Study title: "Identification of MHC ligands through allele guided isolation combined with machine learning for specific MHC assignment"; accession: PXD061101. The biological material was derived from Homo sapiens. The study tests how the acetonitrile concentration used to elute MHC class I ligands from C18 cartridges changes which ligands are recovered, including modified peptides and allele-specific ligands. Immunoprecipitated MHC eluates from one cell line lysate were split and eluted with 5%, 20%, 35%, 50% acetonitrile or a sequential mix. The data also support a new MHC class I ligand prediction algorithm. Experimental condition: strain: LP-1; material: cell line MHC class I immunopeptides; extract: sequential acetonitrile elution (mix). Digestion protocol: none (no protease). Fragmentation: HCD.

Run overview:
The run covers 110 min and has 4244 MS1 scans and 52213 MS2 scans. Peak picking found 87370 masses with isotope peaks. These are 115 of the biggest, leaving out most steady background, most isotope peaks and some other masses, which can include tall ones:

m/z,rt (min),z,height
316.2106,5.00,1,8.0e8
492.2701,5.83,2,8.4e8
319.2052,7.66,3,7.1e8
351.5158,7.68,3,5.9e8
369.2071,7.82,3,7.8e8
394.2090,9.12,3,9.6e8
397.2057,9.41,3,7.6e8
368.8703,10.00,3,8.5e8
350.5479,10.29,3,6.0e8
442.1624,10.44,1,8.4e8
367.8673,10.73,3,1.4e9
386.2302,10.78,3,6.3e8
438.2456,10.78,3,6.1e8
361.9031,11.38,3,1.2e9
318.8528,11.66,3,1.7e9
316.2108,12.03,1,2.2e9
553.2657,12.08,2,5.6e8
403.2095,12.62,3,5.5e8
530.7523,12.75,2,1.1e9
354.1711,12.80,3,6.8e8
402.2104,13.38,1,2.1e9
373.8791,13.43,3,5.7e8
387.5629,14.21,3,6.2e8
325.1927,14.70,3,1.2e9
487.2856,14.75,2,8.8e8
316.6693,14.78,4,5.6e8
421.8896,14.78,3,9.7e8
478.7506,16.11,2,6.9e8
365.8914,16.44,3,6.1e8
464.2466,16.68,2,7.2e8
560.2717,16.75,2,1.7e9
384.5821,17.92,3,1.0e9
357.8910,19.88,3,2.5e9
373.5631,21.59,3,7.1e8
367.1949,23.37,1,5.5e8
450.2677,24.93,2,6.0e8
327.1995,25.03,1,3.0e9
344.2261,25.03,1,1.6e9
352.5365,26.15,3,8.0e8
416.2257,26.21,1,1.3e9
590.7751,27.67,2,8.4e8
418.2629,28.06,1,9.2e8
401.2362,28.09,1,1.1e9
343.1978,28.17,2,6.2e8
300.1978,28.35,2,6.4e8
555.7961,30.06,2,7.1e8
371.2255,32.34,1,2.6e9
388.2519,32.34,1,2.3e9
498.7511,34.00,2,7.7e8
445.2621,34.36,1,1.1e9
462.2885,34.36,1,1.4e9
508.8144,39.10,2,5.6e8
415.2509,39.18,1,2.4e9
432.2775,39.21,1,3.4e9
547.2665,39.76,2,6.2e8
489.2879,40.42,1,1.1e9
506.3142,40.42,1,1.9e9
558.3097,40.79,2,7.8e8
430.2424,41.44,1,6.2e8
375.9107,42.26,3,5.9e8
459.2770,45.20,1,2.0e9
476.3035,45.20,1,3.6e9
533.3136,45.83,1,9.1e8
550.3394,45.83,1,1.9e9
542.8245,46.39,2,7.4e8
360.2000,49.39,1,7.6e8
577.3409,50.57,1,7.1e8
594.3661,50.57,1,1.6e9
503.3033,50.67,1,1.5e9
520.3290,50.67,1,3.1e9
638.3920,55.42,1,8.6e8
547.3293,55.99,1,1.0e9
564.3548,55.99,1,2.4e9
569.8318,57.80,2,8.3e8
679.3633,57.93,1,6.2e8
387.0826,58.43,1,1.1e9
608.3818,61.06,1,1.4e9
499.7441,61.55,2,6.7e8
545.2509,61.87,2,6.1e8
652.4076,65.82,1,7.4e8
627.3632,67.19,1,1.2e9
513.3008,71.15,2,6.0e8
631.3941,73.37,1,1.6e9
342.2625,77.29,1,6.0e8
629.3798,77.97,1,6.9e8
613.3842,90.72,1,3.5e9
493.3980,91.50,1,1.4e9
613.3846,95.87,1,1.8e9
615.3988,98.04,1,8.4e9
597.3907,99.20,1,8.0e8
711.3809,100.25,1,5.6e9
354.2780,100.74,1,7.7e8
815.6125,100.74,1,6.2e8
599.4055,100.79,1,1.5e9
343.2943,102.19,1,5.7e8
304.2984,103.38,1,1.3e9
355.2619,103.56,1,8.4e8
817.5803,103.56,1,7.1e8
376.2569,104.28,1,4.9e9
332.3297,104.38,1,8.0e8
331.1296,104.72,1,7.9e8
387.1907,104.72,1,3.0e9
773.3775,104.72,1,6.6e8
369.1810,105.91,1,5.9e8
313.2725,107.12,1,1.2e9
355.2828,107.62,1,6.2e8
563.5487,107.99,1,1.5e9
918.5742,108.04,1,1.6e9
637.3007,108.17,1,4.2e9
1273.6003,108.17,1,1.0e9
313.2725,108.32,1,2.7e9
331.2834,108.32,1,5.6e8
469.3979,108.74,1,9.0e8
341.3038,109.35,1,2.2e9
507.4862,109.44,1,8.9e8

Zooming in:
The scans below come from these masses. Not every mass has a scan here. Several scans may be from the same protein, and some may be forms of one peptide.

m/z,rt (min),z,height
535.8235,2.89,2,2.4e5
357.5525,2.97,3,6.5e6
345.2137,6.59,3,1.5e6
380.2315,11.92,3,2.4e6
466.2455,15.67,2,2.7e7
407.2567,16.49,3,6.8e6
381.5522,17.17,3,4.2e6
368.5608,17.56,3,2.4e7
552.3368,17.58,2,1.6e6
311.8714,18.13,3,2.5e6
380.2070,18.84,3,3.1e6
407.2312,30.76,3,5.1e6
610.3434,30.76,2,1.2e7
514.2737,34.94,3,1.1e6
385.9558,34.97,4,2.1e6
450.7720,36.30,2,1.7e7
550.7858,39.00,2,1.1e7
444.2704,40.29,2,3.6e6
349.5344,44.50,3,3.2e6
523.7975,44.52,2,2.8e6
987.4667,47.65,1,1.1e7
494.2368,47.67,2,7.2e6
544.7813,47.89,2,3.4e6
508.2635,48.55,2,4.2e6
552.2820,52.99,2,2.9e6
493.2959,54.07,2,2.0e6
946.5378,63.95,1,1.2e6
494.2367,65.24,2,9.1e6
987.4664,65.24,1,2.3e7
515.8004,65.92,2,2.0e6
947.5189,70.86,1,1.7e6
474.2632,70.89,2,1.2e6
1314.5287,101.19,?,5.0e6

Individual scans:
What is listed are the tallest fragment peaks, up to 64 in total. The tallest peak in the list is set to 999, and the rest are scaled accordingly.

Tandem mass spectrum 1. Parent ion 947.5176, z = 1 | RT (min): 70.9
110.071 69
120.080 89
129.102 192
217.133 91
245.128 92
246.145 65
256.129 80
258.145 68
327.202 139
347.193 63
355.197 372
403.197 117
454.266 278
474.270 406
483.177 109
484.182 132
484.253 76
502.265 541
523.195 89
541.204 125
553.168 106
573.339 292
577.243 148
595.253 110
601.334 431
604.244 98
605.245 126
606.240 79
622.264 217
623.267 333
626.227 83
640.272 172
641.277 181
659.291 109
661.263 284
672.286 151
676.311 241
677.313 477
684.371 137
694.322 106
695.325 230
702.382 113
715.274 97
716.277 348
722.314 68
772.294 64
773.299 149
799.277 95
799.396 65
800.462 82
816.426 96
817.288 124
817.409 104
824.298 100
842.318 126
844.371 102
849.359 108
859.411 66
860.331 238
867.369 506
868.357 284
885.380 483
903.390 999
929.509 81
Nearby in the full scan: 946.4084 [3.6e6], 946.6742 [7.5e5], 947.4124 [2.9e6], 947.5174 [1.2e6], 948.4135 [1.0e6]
Fragment annotation:
  246.145 y2 +NL
  347.193 y3 +T
  245.128 b2 +FP
  403.197 b4 +TG
  502.265 b5 +V
  601.334 b6 +V
  702.382 b7 +T
  816.426 b8 +N
  484.253 b5-18
  684.371 b7-18
  799.396 b8-17
  217.133 a2
  474.270 a5
  573.339 a6
  929.509 precursor-18
  120.080 imm. F
Putative peptide: FPTGVVTNL
Match confidence: almost certain, 99%
Protein: Teneurin-3 (TENM3, Q9P273)

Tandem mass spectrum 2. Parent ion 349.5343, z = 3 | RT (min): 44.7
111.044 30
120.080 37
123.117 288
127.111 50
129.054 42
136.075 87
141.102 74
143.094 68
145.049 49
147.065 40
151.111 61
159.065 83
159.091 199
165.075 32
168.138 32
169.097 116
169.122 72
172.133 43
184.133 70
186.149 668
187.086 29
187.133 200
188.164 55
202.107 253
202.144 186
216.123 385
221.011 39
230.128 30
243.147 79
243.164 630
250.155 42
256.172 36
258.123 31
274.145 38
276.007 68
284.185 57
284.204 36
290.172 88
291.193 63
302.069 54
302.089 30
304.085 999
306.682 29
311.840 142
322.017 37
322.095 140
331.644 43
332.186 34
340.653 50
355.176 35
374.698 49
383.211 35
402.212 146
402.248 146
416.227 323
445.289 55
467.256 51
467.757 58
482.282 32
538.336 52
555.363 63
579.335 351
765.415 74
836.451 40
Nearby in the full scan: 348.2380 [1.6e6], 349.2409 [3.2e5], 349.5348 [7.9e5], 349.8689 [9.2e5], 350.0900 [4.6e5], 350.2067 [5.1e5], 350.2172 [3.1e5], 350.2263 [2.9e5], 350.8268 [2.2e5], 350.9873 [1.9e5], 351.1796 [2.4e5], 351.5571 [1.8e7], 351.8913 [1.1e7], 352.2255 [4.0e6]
Fragment annotation:
  482.282 y4
  579.335 y5 +P
  290.172 y5^2
  765.415 y6 +W
  383.211 y6^2
  836.451 y7 +A
  467.256 y8^2 +P
  311.840 y8^3
  374.698 y6-17^2
  159.091 imm. W
  467.757 y8^2 iso1
Putative peptide: LPAWPHRGL
Match confidence: highly likely, 90%
Protein: 28S rRNA (cytosine-C(5))-methyltransferase (NSUN5, Q96P11)

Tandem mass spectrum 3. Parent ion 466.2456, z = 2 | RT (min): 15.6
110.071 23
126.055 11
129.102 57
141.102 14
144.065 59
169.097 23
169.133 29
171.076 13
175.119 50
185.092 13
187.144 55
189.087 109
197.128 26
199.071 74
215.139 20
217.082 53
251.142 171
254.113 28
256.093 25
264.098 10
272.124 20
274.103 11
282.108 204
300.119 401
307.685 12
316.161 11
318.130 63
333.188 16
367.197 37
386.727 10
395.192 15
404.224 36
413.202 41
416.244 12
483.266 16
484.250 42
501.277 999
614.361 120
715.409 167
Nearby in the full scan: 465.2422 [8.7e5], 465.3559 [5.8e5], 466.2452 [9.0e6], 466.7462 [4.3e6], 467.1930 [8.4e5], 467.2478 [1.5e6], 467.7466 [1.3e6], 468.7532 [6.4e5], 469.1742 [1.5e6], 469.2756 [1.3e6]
Fragment annotation:
  175.119 y1 +R
  333.188 y3 +SA
  404.224 y4 +A
  501.277 y5 +P
  251.142 y5^2
  614.361 y6 +L
  307.685 y6^2
  715.409 y7 +T
  217.082 b2 +DT
  318.130 b3 +T
  316.161 y3-17
  483.266 y5-18
  484.250 y5-17
  199.071 b2-18
  300.119 b3-18
  413.202 b4-18
  189.087 a2
  141.102 int. PA-28
  169.097 int. PA
  187.144 int. TL-28
  197.128 int. TL-18
  215.139 int. TL
Putative peptide: DTTLPASAR
Match confidence: almost certain, 99%
Protein: Hyaluronan mediated motility receptor (HMMR, O75330)

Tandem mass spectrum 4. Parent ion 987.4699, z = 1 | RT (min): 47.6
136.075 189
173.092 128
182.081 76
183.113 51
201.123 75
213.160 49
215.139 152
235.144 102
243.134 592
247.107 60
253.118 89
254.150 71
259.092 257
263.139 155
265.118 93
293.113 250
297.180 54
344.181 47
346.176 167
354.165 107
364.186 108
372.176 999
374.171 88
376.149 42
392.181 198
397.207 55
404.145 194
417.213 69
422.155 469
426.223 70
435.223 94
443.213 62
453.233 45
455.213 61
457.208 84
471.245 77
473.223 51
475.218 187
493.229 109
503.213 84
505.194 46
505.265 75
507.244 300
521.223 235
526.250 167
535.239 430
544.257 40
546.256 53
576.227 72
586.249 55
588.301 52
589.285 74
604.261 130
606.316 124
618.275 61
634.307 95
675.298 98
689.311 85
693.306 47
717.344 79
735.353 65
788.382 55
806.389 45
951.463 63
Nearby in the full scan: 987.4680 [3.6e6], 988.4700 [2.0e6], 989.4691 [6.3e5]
Fragment annotation:
  182.081 y1 +Y
  253.118 y2 +A
  354.165 y3 +T
  453.233 y4 +V
  243.134 b2 +IE
  372.176 b3 +E
  535.239 b4 +Y
  634.307 b5 +V
  735.353 b6 +T
  806.389 b7 +A
  435.223 y4-18
  717.344 b6-18
  788.382 b7-18
  215.139 a2
  344.181 a3
  507.244 a4
  606.316 a5
  346.176 int. YVT-18
  364.186 int. YVT
  374.171 int. EYV-18
  392.181 int. EYV
  404.145 int. EEY-18
  422.155 int. EEY
  493.229 int. EYVT
  521.223 int. EEYV
  136.075 imm. Y
Putative peptide: IEEYVTAY
Match confidence: almost certain, 99%
Protein: Histone-lysine N-methyltransferase SETDB1 (SETDB1, Q15047)

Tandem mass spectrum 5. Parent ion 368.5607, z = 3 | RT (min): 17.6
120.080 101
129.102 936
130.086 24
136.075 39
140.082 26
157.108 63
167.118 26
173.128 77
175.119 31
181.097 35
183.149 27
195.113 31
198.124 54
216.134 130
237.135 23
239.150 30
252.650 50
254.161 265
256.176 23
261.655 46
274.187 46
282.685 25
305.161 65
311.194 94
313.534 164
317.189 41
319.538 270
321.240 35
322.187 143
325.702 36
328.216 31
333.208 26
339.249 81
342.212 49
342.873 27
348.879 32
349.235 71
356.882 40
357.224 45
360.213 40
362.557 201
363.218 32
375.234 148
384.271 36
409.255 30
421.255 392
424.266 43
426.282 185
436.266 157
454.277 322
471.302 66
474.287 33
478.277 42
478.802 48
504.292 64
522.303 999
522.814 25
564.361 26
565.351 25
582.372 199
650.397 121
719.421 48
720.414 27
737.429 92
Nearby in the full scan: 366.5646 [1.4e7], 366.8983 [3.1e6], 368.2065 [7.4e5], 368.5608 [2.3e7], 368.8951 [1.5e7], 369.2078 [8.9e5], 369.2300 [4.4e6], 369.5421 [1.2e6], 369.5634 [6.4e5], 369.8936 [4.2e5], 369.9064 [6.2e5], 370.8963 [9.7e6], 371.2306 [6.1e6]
Fragment annotation:
  322.187 y2 +RF
  421.255 y3 +V
  522.303 y4 +T
  261.655 y4^2
  650.397 y5 +K
  325.702 y5^2
  737.429 y6 +S
  474.287 y8^2 +PL
  254.161 b2 +RP
  454.277 b4 +LS
  582.372 b5 +K
  342.212 b6^2 +T
  305.161 y2-17
  504.292 y4-18
  252.650 y4-18^2
  317.189 y5-17^2
  719.421 y6-18
  360.213 y6-18^2
  237.135 b2-17
  349.235 b3-18
  175.119 b3-18^2
  436.266 b4-18
  564.361 b5-18
  565.351 b5-17
  282.685 b5-18^2
  333.208 b6-18^2
  339.249 a3
  426.282 a4
  362.557 precursor-18^3
  198.124 int. SK-18
  216.134 int. SK
  256.176 int. VR
  357.224 int. TVR
  120.080 imm. F
Putative peptide: RPLSKTVRF
Match confidence: almost certain, 99%
Protein: Small ribosomal subunit protein uS17 (RPS11, P62280)

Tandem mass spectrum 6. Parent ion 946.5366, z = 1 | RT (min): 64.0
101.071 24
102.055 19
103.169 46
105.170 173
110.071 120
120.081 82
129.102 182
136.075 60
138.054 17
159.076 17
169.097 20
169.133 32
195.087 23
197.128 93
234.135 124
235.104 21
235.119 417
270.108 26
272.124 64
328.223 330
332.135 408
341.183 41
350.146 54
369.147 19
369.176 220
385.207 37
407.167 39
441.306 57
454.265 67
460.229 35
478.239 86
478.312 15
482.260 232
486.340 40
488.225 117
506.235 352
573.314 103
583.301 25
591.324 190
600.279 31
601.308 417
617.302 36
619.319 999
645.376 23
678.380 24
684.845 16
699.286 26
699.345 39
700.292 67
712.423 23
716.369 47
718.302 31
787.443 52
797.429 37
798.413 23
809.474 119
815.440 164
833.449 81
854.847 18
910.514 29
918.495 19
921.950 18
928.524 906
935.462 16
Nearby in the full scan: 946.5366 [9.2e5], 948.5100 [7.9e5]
Fragment annotation:
  328.223 y3 +PVL
  441.306 y4 +I
  712.423 y7 +DGV
  809.474 y8 +P
  235.119 b2 +HP
  350.146 b3 +D
  407.167 b4 +G
  506.235 b5 +V
  619.319 b6 +I
  716.369 b7 +P
  815.440 b8 +V
  488.225 b5-18
  601.308 b6-18
  797.429 b8-18
  478.239 a5
  591.324 a6
  787.443 a8
  928.524 precursor-18
  169.133 int. PV-28
  197.128 int. PV
  270.108 int. PDG
  272.124 int. DGV
  369.176 int. PDGV
  385.207 int. DGVI
  482.260 int. PDGVI
  110.071 imm. H
Putative peptide: HPDGVIPVL
Match confidence: almost certain, 99%
Protein: NADH dehydrogenase [ubiquinone] iron-sulfur protein 3, mitochondrial (NDUFS3, O75489)

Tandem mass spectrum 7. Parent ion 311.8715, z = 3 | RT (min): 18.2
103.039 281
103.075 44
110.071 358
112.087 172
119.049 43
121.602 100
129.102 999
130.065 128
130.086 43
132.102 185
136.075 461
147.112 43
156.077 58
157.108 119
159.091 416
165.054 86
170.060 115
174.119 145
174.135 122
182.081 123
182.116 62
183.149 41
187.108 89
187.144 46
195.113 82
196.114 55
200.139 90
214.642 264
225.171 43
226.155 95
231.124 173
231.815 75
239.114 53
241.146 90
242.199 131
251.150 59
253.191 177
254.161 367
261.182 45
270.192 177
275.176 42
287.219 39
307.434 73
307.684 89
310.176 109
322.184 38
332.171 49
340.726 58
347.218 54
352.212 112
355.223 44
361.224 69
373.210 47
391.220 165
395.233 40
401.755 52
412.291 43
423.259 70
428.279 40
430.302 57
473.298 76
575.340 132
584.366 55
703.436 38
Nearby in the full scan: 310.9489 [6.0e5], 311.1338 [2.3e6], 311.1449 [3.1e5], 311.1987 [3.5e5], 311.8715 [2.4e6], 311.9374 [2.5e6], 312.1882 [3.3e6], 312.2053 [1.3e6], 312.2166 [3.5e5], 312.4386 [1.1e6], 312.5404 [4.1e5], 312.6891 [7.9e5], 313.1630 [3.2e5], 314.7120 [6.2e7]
Fragment annotation:
  132.102 y1 +L
  430.302 y4 +AKV
  340.726 y6^2 +HL
  254.161 b2 +RP
  391.220 b3 +H
  196.114 b3^2
  575.340 b5 +LA
  703.436 b6 +K
  401.755 b7^2 +V
  412.291 y4-18
  373.210 b3-18
  187.108 b3-18^2
  110.071 imm. H
  112.087 imm. R-17
Putative peptide: RPHLAKVL
Match confidence: almost certain, 99%
Protein: 28S rRNA (cytosine-C(5))-methyltransferase (NSUN5, Q96P11)

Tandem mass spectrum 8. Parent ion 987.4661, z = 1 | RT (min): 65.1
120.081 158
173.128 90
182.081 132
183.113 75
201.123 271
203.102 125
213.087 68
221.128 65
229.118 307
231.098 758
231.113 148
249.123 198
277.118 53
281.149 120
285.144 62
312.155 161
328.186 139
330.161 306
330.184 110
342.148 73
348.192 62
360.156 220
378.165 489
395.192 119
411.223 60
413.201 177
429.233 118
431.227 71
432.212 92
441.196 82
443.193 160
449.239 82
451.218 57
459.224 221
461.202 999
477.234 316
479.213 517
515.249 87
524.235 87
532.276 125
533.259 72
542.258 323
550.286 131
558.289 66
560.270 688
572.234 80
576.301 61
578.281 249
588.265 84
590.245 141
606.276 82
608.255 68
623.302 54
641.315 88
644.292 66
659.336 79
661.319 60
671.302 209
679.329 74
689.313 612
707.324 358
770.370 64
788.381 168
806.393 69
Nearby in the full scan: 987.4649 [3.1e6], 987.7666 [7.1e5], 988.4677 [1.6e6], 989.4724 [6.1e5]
Fragment annotation:
  182.081 y1 +Y
  281.149 y2 +V
  231.098 b2 +TE
  378.165 b3 +F
  479.213 b4 +T
  578.281 b5 +V
  707.324 b6 +E
  806.393 b7 +V
  461.202 b4-18
  560.270 b5-18
  689.313 b6-18
  788.381 b7-18
  203.102 a2
  451.218 a4
  550.286 a5
  679.329 a6
  173.128 int. TV-28
  183.113 int. TV-18
  201.123 int. TV
  221.128 int. FT-28
  229.118 int. VE
  231.113 int. FT-18
  249.123 int. FT
  277.118 int. EF
  328.186 int. VEV
  348.192 int. FTV
  429.233 int. TVEV
  477.234 int. EFTV
  120.081 imm. F
Putative peptide: TEFTVEVY
Match confidence: almost certain, 99%
Protein: Leukocyte receptor cluster member 8 (LENG8, Q96PV6)

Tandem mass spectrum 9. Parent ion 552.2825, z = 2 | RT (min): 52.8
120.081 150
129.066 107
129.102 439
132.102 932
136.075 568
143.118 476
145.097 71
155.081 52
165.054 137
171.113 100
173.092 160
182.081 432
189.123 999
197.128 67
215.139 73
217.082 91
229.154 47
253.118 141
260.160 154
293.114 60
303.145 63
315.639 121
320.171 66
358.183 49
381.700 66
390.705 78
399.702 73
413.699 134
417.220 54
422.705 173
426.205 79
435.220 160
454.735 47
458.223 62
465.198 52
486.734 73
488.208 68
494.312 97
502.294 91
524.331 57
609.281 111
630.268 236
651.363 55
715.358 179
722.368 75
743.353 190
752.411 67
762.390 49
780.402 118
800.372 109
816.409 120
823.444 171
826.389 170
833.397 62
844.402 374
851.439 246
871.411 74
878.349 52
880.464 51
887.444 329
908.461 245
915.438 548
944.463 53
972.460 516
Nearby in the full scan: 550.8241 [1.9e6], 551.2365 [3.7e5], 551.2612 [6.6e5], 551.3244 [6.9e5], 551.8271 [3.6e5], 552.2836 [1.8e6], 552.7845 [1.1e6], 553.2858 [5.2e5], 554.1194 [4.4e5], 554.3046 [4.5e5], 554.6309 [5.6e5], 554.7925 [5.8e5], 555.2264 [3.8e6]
Fragment annotation:
  132.102 y1 +L
  189.123 y2 +G
  260.160 y3 +A
  320.171 b2 +YR
  630.268 b4 +YM[Oxidation]
  315.639 b4^2
  743.353 b5 +L
  844.402 b6 +T
  422.705 b6^2
  915.438 b7 +A
  458.223 b7^2
  972.460 b8 +G
  486.734 b8^2
  171.113 y2-18
  303.145 b2-17
  780.402 b6-64
  826.389 b6-18
  413.699 b6-18^2
  851.439 b7-64
  908.461 b8-64
  715.358 a5
  816.409 a6
  887.444 a7
  944.463 a8
  129.066 int. AG
  145.097 int. TA-28
  155.081 int. TA-18
  173.092 int. TA
  197.128 int. LT-18
  215.139 int. LT
  136.075 imm. Y
Putative peptide: YRYM[Oxidation]LTAGL
Match confidence: almost certain, 99%
Protein: GPI ethanolamine phosphate transferase 1 (PIGN, O95427)

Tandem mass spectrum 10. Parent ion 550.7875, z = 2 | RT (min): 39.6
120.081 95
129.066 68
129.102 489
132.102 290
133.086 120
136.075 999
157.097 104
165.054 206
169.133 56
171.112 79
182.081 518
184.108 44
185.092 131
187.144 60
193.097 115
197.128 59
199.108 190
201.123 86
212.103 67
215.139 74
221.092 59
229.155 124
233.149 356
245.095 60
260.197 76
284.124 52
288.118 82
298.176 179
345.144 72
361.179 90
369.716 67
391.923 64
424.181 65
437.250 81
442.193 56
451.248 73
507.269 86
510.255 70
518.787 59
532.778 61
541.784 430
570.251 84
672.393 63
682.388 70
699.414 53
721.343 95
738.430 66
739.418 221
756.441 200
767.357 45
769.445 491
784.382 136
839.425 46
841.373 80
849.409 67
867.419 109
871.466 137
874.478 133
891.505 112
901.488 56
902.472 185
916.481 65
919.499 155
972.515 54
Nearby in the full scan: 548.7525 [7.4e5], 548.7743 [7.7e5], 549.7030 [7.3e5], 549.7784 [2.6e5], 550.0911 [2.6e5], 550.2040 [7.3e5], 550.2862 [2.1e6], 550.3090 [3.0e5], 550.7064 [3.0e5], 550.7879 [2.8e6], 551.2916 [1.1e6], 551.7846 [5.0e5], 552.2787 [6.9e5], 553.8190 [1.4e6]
Fragment annotation:
  182.081 y1 +Y
  345.144 y2 +Y
  871.466 y7
  972.515 y8 +T
  699.414 b6
  756.441 b7 +G
  919.499 b8 +Y
  212.103 b2-18
  682.388 b6-17
  738.430 b7-18
  369.716 b7-18^2
  901.488 b8-18
  902.472 b8-17
  451.248 b8-18^2
  891.505 a8
  541.784 precursor-18^2
  136.075 imm. Y
Putative peptide: QTIRSIGYY
Match confidence: highly likely, 90%
Protein: Teneurin-3 (TENM3, Q9P273)
Likely also present: SPM[Oxidation]PPSEVKL (2+), giving y1 132.102, b2 185.092, y2 260.197, y6 672.393, y7 769.445, b8 841.373, y8 916.481

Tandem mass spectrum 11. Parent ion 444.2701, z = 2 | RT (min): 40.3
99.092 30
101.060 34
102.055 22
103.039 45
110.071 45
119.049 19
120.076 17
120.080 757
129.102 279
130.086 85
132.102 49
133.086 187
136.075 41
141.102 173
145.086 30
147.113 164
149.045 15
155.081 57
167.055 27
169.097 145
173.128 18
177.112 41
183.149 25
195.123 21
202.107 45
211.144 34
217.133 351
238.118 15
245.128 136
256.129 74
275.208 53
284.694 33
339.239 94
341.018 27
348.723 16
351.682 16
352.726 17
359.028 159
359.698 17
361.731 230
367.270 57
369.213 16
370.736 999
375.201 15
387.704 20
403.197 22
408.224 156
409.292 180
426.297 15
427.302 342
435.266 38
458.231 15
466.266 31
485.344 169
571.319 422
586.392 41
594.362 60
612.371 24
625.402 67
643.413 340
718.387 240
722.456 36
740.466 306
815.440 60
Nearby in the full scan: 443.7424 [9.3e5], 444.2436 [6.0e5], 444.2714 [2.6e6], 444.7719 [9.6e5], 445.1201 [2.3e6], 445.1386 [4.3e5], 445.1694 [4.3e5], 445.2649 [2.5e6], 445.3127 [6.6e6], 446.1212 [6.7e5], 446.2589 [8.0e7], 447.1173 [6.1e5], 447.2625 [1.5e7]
Fragment annotation:
  147.113 y1 +K
  275.208 y2 +K
  485.344 y4 +PL
  586.392 y5 +T
  643.413 y6 +G
  740.466 y7 +P
  370.736 y7^2
  245.128 b2 +FP
  403.197 b4 +GT
  129.102 y1-18
  130.086 y1-17
  284.694 y5-18^2
  625.402 y6-18
  722.456 y7-18
  361.731 y7-18^2
  217.133 a2
  375.201 a4
  435.266 precursor-18^2
  155.081 int. PG
  183.149 int. PL-28
  211.144 int. PL
  238.118 int. PGT-18
  256.129 int. PGT
  339.239 int. PLK
  369.213 int. GTPL
  466.266 int. PGTPL
  594.362 int. PGTPLK
  120.080 imm. F
Putative peptide: FPGTPLKK
Match confidence: almost certain, 98%
Protein: Proline and serine-rich protein 1 (PROSER1, Q86XN7)

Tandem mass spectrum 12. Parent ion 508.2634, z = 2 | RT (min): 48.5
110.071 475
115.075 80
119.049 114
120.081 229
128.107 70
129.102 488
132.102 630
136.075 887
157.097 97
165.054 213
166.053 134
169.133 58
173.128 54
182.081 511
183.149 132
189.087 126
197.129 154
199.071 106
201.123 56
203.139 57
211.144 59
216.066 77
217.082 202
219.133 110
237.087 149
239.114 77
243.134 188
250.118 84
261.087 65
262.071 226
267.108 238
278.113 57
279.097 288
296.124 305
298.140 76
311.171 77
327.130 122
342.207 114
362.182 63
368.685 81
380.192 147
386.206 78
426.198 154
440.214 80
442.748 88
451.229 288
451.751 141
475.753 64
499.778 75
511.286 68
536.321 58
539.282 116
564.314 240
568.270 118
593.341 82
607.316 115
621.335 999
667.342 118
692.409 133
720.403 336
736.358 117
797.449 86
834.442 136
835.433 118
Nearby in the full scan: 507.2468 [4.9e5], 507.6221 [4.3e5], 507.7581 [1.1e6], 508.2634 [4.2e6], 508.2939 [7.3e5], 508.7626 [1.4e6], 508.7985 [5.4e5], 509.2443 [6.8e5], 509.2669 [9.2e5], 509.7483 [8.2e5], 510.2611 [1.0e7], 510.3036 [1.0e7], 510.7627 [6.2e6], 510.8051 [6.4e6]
Fragment annotation:
  182.081 y1 +Y
  296.124 y2 +N
  267.108 b2 +HE
  380.192 b3 +I
  451.229 b4 +A
  564.314 b5 +L
  621.335 b6 +G
  311.171 b6^2
  720.403 b7 +V
  834.442 b8 +N
  278.113 y2-18
  279.097 y2-17
  362.182 b3-18
  239.114 a2
  536.321 a5
  593.341 a6
  692.409 a7
  129.102 int. GV-28
  157.097 int. GV
  243.134 int. EI
  110.071 imm. H
  136.075 imm. Y
Putative peptide: HEIALGVNY
Match confidence: almost certain, 99%
Protein: Receptor-interacting serine/threonine-protein kinase 2 (RIPK2, O43353)

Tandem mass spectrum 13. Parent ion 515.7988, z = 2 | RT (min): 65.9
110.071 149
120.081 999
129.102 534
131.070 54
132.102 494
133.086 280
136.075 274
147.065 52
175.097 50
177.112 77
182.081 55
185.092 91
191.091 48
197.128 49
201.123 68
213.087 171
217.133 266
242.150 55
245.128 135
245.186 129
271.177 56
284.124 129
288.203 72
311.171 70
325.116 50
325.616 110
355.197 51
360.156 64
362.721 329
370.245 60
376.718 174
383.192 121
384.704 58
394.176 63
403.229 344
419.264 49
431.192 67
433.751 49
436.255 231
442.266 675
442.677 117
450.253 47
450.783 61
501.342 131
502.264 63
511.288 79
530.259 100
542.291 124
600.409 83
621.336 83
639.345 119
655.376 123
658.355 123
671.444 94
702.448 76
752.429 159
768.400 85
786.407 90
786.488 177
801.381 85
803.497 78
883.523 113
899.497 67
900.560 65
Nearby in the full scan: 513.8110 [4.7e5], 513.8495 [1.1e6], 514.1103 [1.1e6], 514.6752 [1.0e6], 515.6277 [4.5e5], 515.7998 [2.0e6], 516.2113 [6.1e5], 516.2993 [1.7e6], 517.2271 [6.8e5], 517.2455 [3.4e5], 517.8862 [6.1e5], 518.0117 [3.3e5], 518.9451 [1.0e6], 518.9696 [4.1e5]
Fragment annotation:
  132.102 y1 +L
  245.186 y2 +I
  501.342 y4 +KQ
  600.409 y5 +V
  671.444 y6 +A
  883.523 y8 +PD
  442.266 y8^2
  245.128 b2 +FP
  360.156 b3 +D
  431.192 b4 +A
  530.259 b5 +V
  658.355 b6 +K
  786.407 b7 +Q
  899.497 b8 +I
  450.253 b8^2
  433.751 y8-17^2
  768.400 b7-18
  384.704 b7-18^2
  217.133 a2
  502.264 a5
  185.092 int. PD-28
  213.087 int. PD
  242.150 int. QI
  284.124 int. PDA
  370.245 int. KQI
  383.192 int. PDAV
  511.288 int. PDAVK
  639.345 int. PDAVKQ
  120.081 imm. F
Putative peptide: FPDAVKQIL
Match confidence: almost certain, 99%
Protein: Mitogen-activated protein kinase kinase kinase 6 (MAP3K6, O95382)

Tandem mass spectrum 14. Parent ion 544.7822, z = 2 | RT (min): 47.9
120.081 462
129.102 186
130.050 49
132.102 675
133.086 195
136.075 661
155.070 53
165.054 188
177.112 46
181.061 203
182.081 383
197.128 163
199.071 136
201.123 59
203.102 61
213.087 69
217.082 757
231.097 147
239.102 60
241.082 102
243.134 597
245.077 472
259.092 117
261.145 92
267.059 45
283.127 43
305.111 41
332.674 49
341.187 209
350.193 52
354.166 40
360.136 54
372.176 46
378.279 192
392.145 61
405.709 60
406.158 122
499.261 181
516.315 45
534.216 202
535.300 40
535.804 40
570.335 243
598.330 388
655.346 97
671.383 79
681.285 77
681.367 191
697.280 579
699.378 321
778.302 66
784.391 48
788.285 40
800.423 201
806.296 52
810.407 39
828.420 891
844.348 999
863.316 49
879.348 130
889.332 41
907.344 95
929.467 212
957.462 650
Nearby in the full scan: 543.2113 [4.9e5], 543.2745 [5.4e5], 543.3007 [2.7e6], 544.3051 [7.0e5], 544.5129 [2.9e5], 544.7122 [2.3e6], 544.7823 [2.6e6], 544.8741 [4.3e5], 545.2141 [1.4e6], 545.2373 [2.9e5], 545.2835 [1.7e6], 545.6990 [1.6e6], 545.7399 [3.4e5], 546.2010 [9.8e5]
Fragment annotation:
  132.102 y1 +L
  261.145 y2 +E
  499.261 b4
  598.330 b5 +V
  699.378 b6 +T
  350.193 b6^2
  828.420 b7 +E
  957.462 b8 +E
  243.134 y2-18
  372.176 y3-18
  681.367 b6-18
  341.187 b6-18^2
  810.407 b7-18
  405.709 b7-18^2
  570.335 a5
  671.383 a6
  800.423 a7
  929.467 a8
Putative peptide: DRLNVTEEL
Match confidence: almost certain, 98%
Protein: Ornithine decarboxylase antizyme 1 (OAZ1, P54368)

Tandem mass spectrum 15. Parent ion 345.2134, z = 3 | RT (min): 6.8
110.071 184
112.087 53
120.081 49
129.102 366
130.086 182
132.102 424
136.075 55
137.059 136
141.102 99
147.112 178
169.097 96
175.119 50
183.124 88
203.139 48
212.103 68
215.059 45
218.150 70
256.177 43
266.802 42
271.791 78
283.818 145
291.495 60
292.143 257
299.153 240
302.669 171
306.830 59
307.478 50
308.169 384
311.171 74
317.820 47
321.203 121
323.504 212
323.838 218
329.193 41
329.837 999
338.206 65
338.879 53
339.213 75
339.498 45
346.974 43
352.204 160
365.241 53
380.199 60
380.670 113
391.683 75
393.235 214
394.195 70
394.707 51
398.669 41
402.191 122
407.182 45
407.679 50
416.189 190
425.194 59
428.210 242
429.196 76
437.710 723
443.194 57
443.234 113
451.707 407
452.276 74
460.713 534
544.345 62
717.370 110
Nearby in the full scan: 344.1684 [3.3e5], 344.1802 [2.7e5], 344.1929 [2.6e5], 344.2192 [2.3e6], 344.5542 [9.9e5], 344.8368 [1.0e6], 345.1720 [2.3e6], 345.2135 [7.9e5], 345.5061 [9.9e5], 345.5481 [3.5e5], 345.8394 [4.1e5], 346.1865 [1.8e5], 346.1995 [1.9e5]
Fragment annotation:
  147.112 y1 +K
  218.150 y2 +A
  544.345 y5 +NVL
  321.203 y6^2 +P
  256.177 b2 +RV
  393.235 b3 +H
  302.669 b5^2 +PN
  352.204 b6^2 +V
  129.102 y1-18
  130.086 y1-17
  120.081 b2-17^2
  365.241 a3
  339.213 precursor-18^3
  110.071 imm. H
  112.087 imm. R-17
Putative peptide: RVHPNVLAK
Match confidence: almost certain, 99%
Protein: Pseudouridylate synthase RPUSD4, mitochondrial (RPUSD4, Q96CM3)

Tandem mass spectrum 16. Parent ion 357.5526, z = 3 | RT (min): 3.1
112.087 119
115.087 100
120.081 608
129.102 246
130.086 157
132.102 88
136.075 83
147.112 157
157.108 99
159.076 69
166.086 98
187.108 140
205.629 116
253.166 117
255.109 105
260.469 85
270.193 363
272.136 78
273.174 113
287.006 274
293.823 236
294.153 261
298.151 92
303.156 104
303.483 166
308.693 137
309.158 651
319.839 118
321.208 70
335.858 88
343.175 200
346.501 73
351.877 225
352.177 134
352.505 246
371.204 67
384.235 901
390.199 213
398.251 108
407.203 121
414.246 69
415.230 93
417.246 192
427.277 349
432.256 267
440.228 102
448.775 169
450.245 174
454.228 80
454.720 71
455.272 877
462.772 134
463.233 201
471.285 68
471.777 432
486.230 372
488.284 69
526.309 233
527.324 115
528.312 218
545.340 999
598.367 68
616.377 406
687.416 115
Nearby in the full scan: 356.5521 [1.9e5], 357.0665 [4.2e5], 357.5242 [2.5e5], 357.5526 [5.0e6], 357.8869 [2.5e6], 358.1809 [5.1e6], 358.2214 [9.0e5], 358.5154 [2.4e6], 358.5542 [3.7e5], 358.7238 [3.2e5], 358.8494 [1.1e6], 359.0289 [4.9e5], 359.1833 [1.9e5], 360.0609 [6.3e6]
Fragment annotation:
  147.112 y1 +K
  432.256 y3 +RE
  545.340 y4 +L
  273.174 y4^2
  616.377 y5 +A
  308.693 y5^2
  687.416 y6 +A
  270.193 b2 +RL
  384.235 b3 +N
  455.272 b4 +A
  526.309 b5 +A
  398.251 b7^2 +LR
  462.772 b8^2 +E
  129.102 y1-18
  130.086 y1-17
  414.246 y3-18
  415.230 y3-17
  527.324 y4-18
  528.312 y4-17
  598.367 y5-18
  253.166 b2-17
  427.277 a4
  351.877 precursor-17^3
  112.087 imm. R-17
Putative peptide: RLNAALREK
Match confidence: almost certain, 99%
Protein: Hyaluronan mediated motility receptor (HMMR, O75330)

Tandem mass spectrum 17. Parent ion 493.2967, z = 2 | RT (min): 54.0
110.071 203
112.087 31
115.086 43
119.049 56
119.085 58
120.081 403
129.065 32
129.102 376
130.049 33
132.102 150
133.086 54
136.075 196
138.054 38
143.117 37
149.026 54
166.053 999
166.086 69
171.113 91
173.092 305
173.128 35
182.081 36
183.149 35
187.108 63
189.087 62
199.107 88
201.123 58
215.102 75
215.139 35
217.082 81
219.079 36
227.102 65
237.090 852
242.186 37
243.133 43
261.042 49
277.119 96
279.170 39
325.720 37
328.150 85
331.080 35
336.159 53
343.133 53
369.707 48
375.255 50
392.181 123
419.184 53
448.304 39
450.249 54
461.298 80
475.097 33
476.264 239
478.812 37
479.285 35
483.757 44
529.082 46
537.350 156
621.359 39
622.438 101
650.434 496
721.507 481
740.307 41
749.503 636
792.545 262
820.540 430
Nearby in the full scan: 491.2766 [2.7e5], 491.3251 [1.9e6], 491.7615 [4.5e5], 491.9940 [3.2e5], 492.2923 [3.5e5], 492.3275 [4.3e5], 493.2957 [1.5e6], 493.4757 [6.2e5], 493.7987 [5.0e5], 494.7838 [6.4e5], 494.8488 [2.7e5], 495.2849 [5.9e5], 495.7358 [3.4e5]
Fragment annotation:
  166.053 y1 +M[Oxidation]
  237.090 y2 +A
  336.159 y3 +V
  537.350 b5
  650.434 b6 +L
  325.720 b6^2
  749.503 b7 +V
  375.255 b7^2
  820.540 b8 +A
  173.092 y2-64
  219.079 y2-18
  622.438 a6
  721.507 a7
  792.545 a8
  461.298 precursor-64^2
  143.117 int. LG-28
  171.113 int. LG
  112.087 imm. R-17
Putative peptide: RPLGLLVAM[Oxidation]
Match confidence: almost certain, 99%
Protein: CD320 antigen (CD320, Q9NPF0)

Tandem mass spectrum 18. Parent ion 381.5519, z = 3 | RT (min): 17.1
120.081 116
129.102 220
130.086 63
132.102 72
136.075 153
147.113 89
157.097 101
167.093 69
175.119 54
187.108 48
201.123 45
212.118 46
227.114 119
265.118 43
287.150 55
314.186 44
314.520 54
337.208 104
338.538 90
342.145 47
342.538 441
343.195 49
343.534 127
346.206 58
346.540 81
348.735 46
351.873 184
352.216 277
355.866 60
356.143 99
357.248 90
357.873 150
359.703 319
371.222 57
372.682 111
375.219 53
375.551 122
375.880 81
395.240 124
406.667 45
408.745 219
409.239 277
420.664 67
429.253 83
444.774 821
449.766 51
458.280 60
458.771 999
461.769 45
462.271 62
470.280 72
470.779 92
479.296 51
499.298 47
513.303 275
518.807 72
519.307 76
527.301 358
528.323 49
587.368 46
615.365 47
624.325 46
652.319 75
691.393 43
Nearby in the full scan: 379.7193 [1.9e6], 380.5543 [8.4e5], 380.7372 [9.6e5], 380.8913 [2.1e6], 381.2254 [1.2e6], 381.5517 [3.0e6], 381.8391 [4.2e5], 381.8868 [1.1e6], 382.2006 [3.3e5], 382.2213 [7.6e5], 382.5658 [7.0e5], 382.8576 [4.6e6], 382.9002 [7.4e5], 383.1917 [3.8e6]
Fragment annotation:
  227.114 y2 +HA
  429.253 y7^2
  338.538 y8^3 +R
  359.703 b5^2
  409.239 b6^2 +V
  458.771 b7^2 +V
  527.301 b8^2 +H
  449.766 b7-18^2
  375.551 precursor-18^3
  375.880 precursor-17^3
  136.075 imm. Y
Putative peptide: ERYIRVVHA
Match confidence: almost certain, 98%
Protein: Opsin-3 (OPN3, Q9H1Y3)

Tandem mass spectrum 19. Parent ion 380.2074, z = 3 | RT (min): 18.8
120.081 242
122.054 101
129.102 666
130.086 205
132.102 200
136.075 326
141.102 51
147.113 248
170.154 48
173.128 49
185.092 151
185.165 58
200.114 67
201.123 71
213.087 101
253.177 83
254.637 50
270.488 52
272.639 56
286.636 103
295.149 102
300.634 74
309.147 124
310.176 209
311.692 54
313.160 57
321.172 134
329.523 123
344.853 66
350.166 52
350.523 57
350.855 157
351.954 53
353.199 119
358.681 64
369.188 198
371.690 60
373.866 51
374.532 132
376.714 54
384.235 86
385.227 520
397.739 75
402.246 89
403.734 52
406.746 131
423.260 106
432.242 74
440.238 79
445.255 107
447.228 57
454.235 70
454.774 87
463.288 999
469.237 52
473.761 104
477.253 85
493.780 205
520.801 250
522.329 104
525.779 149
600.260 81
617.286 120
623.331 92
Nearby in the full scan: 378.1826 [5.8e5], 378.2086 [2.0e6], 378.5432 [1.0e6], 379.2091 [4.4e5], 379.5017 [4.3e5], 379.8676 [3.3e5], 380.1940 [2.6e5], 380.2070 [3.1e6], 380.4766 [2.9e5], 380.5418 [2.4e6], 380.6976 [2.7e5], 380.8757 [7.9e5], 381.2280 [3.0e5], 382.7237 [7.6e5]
Fragment annotation:
  147.113 y1 +K
  310.176 y2 +Y
  423.260 y3 +I
  522.329 y4 +V
  403.734 y6^2 +FH
  432.242 y7^2 +G
  617.286 b5
  309.147 b5^2
  358.681 b6^2 +V
  129.102 y1-18
  130.086 y1-17
  600.260 b5-17
  300.634 b5-17^2
  350.166 b6-17^2
  374.532 precursor-17^3
  120.081 imm. F
  136.075 imm. Y
Putative peptide: KM[Oxidation]GFHVIYK
Match confidence: almost certain, 99%
Protein: Histone-lysine N-methyltransferase SETDB1 (SETDB1, Q15047)

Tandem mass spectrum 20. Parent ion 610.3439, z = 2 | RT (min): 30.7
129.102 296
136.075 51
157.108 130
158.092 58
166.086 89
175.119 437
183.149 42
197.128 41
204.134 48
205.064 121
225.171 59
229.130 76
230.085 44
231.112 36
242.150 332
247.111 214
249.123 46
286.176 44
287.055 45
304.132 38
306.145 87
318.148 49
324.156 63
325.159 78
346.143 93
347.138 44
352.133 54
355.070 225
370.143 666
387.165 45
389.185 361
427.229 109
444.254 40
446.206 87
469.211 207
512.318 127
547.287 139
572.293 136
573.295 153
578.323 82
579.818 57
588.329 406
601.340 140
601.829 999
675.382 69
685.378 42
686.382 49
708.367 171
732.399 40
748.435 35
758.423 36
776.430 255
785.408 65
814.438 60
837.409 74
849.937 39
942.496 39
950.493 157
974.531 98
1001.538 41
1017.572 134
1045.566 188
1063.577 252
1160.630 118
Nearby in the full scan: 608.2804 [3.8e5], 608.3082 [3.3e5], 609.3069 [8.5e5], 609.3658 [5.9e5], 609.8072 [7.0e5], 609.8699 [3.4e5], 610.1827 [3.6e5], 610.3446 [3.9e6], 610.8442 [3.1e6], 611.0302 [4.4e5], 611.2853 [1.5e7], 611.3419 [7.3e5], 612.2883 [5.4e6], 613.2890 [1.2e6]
Fragment annotation:
  175.119 y1 +R
  444.254 y4 +PTA
  708.367 y6 +YT
  837.409 y7 +E
  950.493 y8 +L
  1063.577 y9 +L
  512.318 b4
  675.382 b5 +Y
  776.430 b6 +T
  974.531 b8 +PT
  1045.566 b9 +A
  157.108 y1-18
  158.092 y1-17
  229.130 y2-17
  427.229 y4-17
  758.423 b6-18
  748.435 a6
  1017.572 a9
  601.340 precursor-18^2
  601.829 precursor-17^2
  136.075 imm. Y
Putative peptide: RLLEYTPTAR
Match confidence: almost certain, 99%
Protein: Glycogen synthase kinase-3 beta (GSK3B, P49841)

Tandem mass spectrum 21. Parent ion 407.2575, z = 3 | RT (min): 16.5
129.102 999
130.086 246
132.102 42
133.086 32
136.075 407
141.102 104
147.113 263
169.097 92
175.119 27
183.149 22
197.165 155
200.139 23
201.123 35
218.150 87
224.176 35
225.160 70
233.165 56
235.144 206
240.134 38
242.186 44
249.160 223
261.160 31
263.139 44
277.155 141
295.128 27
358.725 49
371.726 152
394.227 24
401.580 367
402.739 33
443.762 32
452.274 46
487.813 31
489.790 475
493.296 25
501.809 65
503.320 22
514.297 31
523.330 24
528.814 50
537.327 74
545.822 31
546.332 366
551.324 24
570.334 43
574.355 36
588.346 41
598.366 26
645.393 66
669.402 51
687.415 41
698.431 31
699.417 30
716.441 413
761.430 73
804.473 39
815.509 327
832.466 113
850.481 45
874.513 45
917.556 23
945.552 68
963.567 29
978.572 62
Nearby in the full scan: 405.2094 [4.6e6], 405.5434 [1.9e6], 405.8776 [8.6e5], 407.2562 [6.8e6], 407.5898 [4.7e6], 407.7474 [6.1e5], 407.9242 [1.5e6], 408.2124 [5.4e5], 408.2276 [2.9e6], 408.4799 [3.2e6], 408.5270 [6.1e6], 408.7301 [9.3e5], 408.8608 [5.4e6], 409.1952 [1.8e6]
Fragment annotation:
  147.113 y1 +K
  218.150 y2 +A
  716.441 y7
  358.725 y7^2
  815.509 y8 +V
  978.572 y9 +Y
  489.790 y9^2
  546.332 y10^2 +L
  242.186 b2 +KL
  804.473 b7
  402.739 b7^2
  452.274 b8^2 +V
  501.809 b9^2 +V
  537.327 b10^2 +A
  129.102 y1-18
  130.086 y1-17
  200.139 y2-18
  201.123 y2-17
  698.431 y7-18
  699.417 y7-17
  224.176 b2-18
  225.160 b2-17
  394.227 b7-17^2
  443.762 b8-17^2
  493.296 b9-17^2
  528.814 b10-17^2
  401.580 precursor-17^3
  235.144 int. YV-28
  249.160 int. LY-28
  263.139 int. YV
  277.155 int. LY
  136.075 imm. Y
Putative peptide: KLYVGSRVVAK
Match confidence: highly likely, 90%
Protein: Histone-lysine N-methyltransferase SETDB1 (SETDB1, Q15047)

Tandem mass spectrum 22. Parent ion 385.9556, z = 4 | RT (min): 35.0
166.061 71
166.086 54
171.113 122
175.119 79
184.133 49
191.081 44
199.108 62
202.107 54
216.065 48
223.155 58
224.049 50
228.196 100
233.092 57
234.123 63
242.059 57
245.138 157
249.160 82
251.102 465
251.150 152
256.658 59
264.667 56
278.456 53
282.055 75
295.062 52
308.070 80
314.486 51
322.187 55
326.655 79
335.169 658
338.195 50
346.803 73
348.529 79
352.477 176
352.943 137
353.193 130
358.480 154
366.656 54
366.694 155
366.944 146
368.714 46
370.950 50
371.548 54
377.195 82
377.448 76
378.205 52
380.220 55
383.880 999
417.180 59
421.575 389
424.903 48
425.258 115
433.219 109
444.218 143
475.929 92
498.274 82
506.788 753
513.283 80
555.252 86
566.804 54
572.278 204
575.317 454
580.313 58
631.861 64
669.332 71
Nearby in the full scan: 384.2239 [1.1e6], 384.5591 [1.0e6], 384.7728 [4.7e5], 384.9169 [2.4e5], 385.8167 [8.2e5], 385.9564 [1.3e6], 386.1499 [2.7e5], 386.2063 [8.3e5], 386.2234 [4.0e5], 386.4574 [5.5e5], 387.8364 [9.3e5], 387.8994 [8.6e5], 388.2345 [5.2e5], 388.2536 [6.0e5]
Fragment annotation:
  175.119 y1 +R
  368.714 y5^2
  425.258 y6^2 +I
  506.788 y7^2 +Y
  338.195 y7^3
  575.317 y8^2 +H
  383.880 y8^3
  631.861 y9^2 +L
  421.575 y9^3
  475.929 y10^3 +Y
  498.274 y7-17^2
  566.804 y8-17^2
  251.102 a2
  223.155 int. LH-28
  251.150 int. LH
Putative peptide: DYLHYIRKYNR
Match confidence: almost certain, 99%
Protein: Small ribosomal subunit protein uS17 (RPS11, P62280)

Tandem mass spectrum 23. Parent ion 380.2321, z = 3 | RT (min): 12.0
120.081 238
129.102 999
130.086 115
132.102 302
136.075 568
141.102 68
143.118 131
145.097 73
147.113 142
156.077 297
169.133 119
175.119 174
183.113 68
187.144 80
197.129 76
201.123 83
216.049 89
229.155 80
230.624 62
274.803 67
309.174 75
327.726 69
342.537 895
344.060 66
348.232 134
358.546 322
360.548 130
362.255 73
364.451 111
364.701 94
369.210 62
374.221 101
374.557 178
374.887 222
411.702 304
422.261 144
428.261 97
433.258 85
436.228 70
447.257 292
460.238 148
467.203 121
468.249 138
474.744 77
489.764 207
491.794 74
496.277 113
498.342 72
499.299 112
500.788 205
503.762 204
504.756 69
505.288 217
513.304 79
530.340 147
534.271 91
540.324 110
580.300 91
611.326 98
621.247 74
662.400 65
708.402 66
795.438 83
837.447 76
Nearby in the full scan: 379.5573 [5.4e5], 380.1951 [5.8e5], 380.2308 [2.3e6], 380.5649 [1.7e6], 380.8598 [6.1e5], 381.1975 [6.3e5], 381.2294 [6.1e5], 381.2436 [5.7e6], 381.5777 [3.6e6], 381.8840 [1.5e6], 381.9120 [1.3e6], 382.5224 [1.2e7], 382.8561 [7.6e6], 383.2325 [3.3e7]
Fragment annotation:
  132.102 y1 +L
  229.155 y2 +P
  498.342 y4 +LR
  327.726 y5^2 +R
  491.794 y8^2 +AQE
  369.210 b6-17^2
  447.257 b7-17^2
  374.557 precursor-17^3
  374.887 precursor-17^3 iso1
Putative peptide: RAQERLRPL
Match confidence: highly likely, 90%
Protein: CD320 antigen (CD320, Q9NPF0)

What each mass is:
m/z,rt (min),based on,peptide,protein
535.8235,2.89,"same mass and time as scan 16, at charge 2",RLNAALREK,HMMR
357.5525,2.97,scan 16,RLNAALREK,HMMR
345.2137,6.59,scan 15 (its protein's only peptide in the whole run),RVHPNVLAK,RPUSD4 (rests on one peptide)
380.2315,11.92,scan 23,RAQERLRPL,CD320
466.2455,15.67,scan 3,DTTLPASAR,HMMR
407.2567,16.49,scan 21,KLYVGSRVVAK,SETDB1
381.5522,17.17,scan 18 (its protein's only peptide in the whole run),ERYIRVVHA,OPN3 (rests on one peptide)
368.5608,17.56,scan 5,RPLSKTVRF,RPS11
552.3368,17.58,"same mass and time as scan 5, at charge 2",RPLSKTVRF,RPS11
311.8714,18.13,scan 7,RPHLAKVL,NSUN5
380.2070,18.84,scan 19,KM[Oxidation]GFHVIYK,SETDB1
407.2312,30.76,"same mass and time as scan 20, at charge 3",RLLEYTPTAR,GSK3B
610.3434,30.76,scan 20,RLLEYTPTAR,GSK3B
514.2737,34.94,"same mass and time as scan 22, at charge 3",DYLHYIRKYNR,RPS11
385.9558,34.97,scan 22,DYLHYIRKYNR,RPS11
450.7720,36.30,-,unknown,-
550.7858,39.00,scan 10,QTIRSIGYY,TENM3
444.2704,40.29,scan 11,FPGTPLKK,PROSER1
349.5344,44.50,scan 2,LPAWPHRGL,NSUN5
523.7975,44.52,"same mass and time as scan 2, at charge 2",LPAWPHRGL,NSUN5
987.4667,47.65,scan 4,IEEYVTAY,SETDB1
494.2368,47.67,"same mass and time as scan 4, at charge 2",IEEYVTAY,SETDB1
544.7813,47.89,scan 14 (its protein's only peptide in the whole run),DRLNVTEEL,OAZ1 (rests on one peptide)
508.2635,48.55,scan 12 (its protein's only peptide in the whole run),HEIALGVNY,RIPK2 (rests on one peptide)
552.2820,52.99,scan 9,YRYM[Oxidation]LTAGL,PIGN
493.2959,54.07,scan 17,RPLGLLVAM[Oxidation],CD320
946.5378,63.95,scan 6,HPDGVIPVL,NDUFS3
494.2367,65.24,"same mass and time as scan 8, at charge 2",TEFTVEVY,LENG8
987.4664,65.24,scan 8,TEFTVEVY,LENG8
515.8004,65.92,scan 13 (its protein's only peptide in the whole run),FPDAVKQIL,MAP3K6 (rests on one peptide)
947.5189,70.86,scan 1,FPTGVVTNL,TENM3
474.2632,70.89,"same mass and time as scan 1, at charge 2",FPTGVVTNL,TENM3
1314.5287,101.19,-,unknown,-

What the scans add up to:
- Scans 1 and 10: 2 peptides of Teneurin-3 (TENM3, Q9P273). These scans cover residues 1643-1651 and 1903-1911 of its 2699 residues.
- Scans 2 and 7: 2 peptides of 28S rRNA (cytosine-C(5))-methyltransferase (NSUN5, Q96P11). These scans cover residues 67-74 and 387-395 of its 429 residues.
- Scans 3 and 16: 2 peptides of Hyaluronan mediated motility receptor (HMMR, O75330). These scans cover residues 59-67 and 118-126 of its 724 residues.
- Scans 4, 19 and 21: 3 peptides of Histone-lysine N-methyltransferase SETDB1 (SETDB1, Q15047). These scans cover residues 257-267, 333-340 and 620-628 of its 1291 residues.
- Scans 5 and 22: 2 peptides of Small ribosomal subunit protein uS17 (RPS11, P62280). These scans cover residues 91-101 and 132-140 of its 158 residues.
- Scans 17 and 23: 2 peptides of CD320 antigen (CD320, Q9NPF0). These scans cover residues 254-268 of its 282 residues.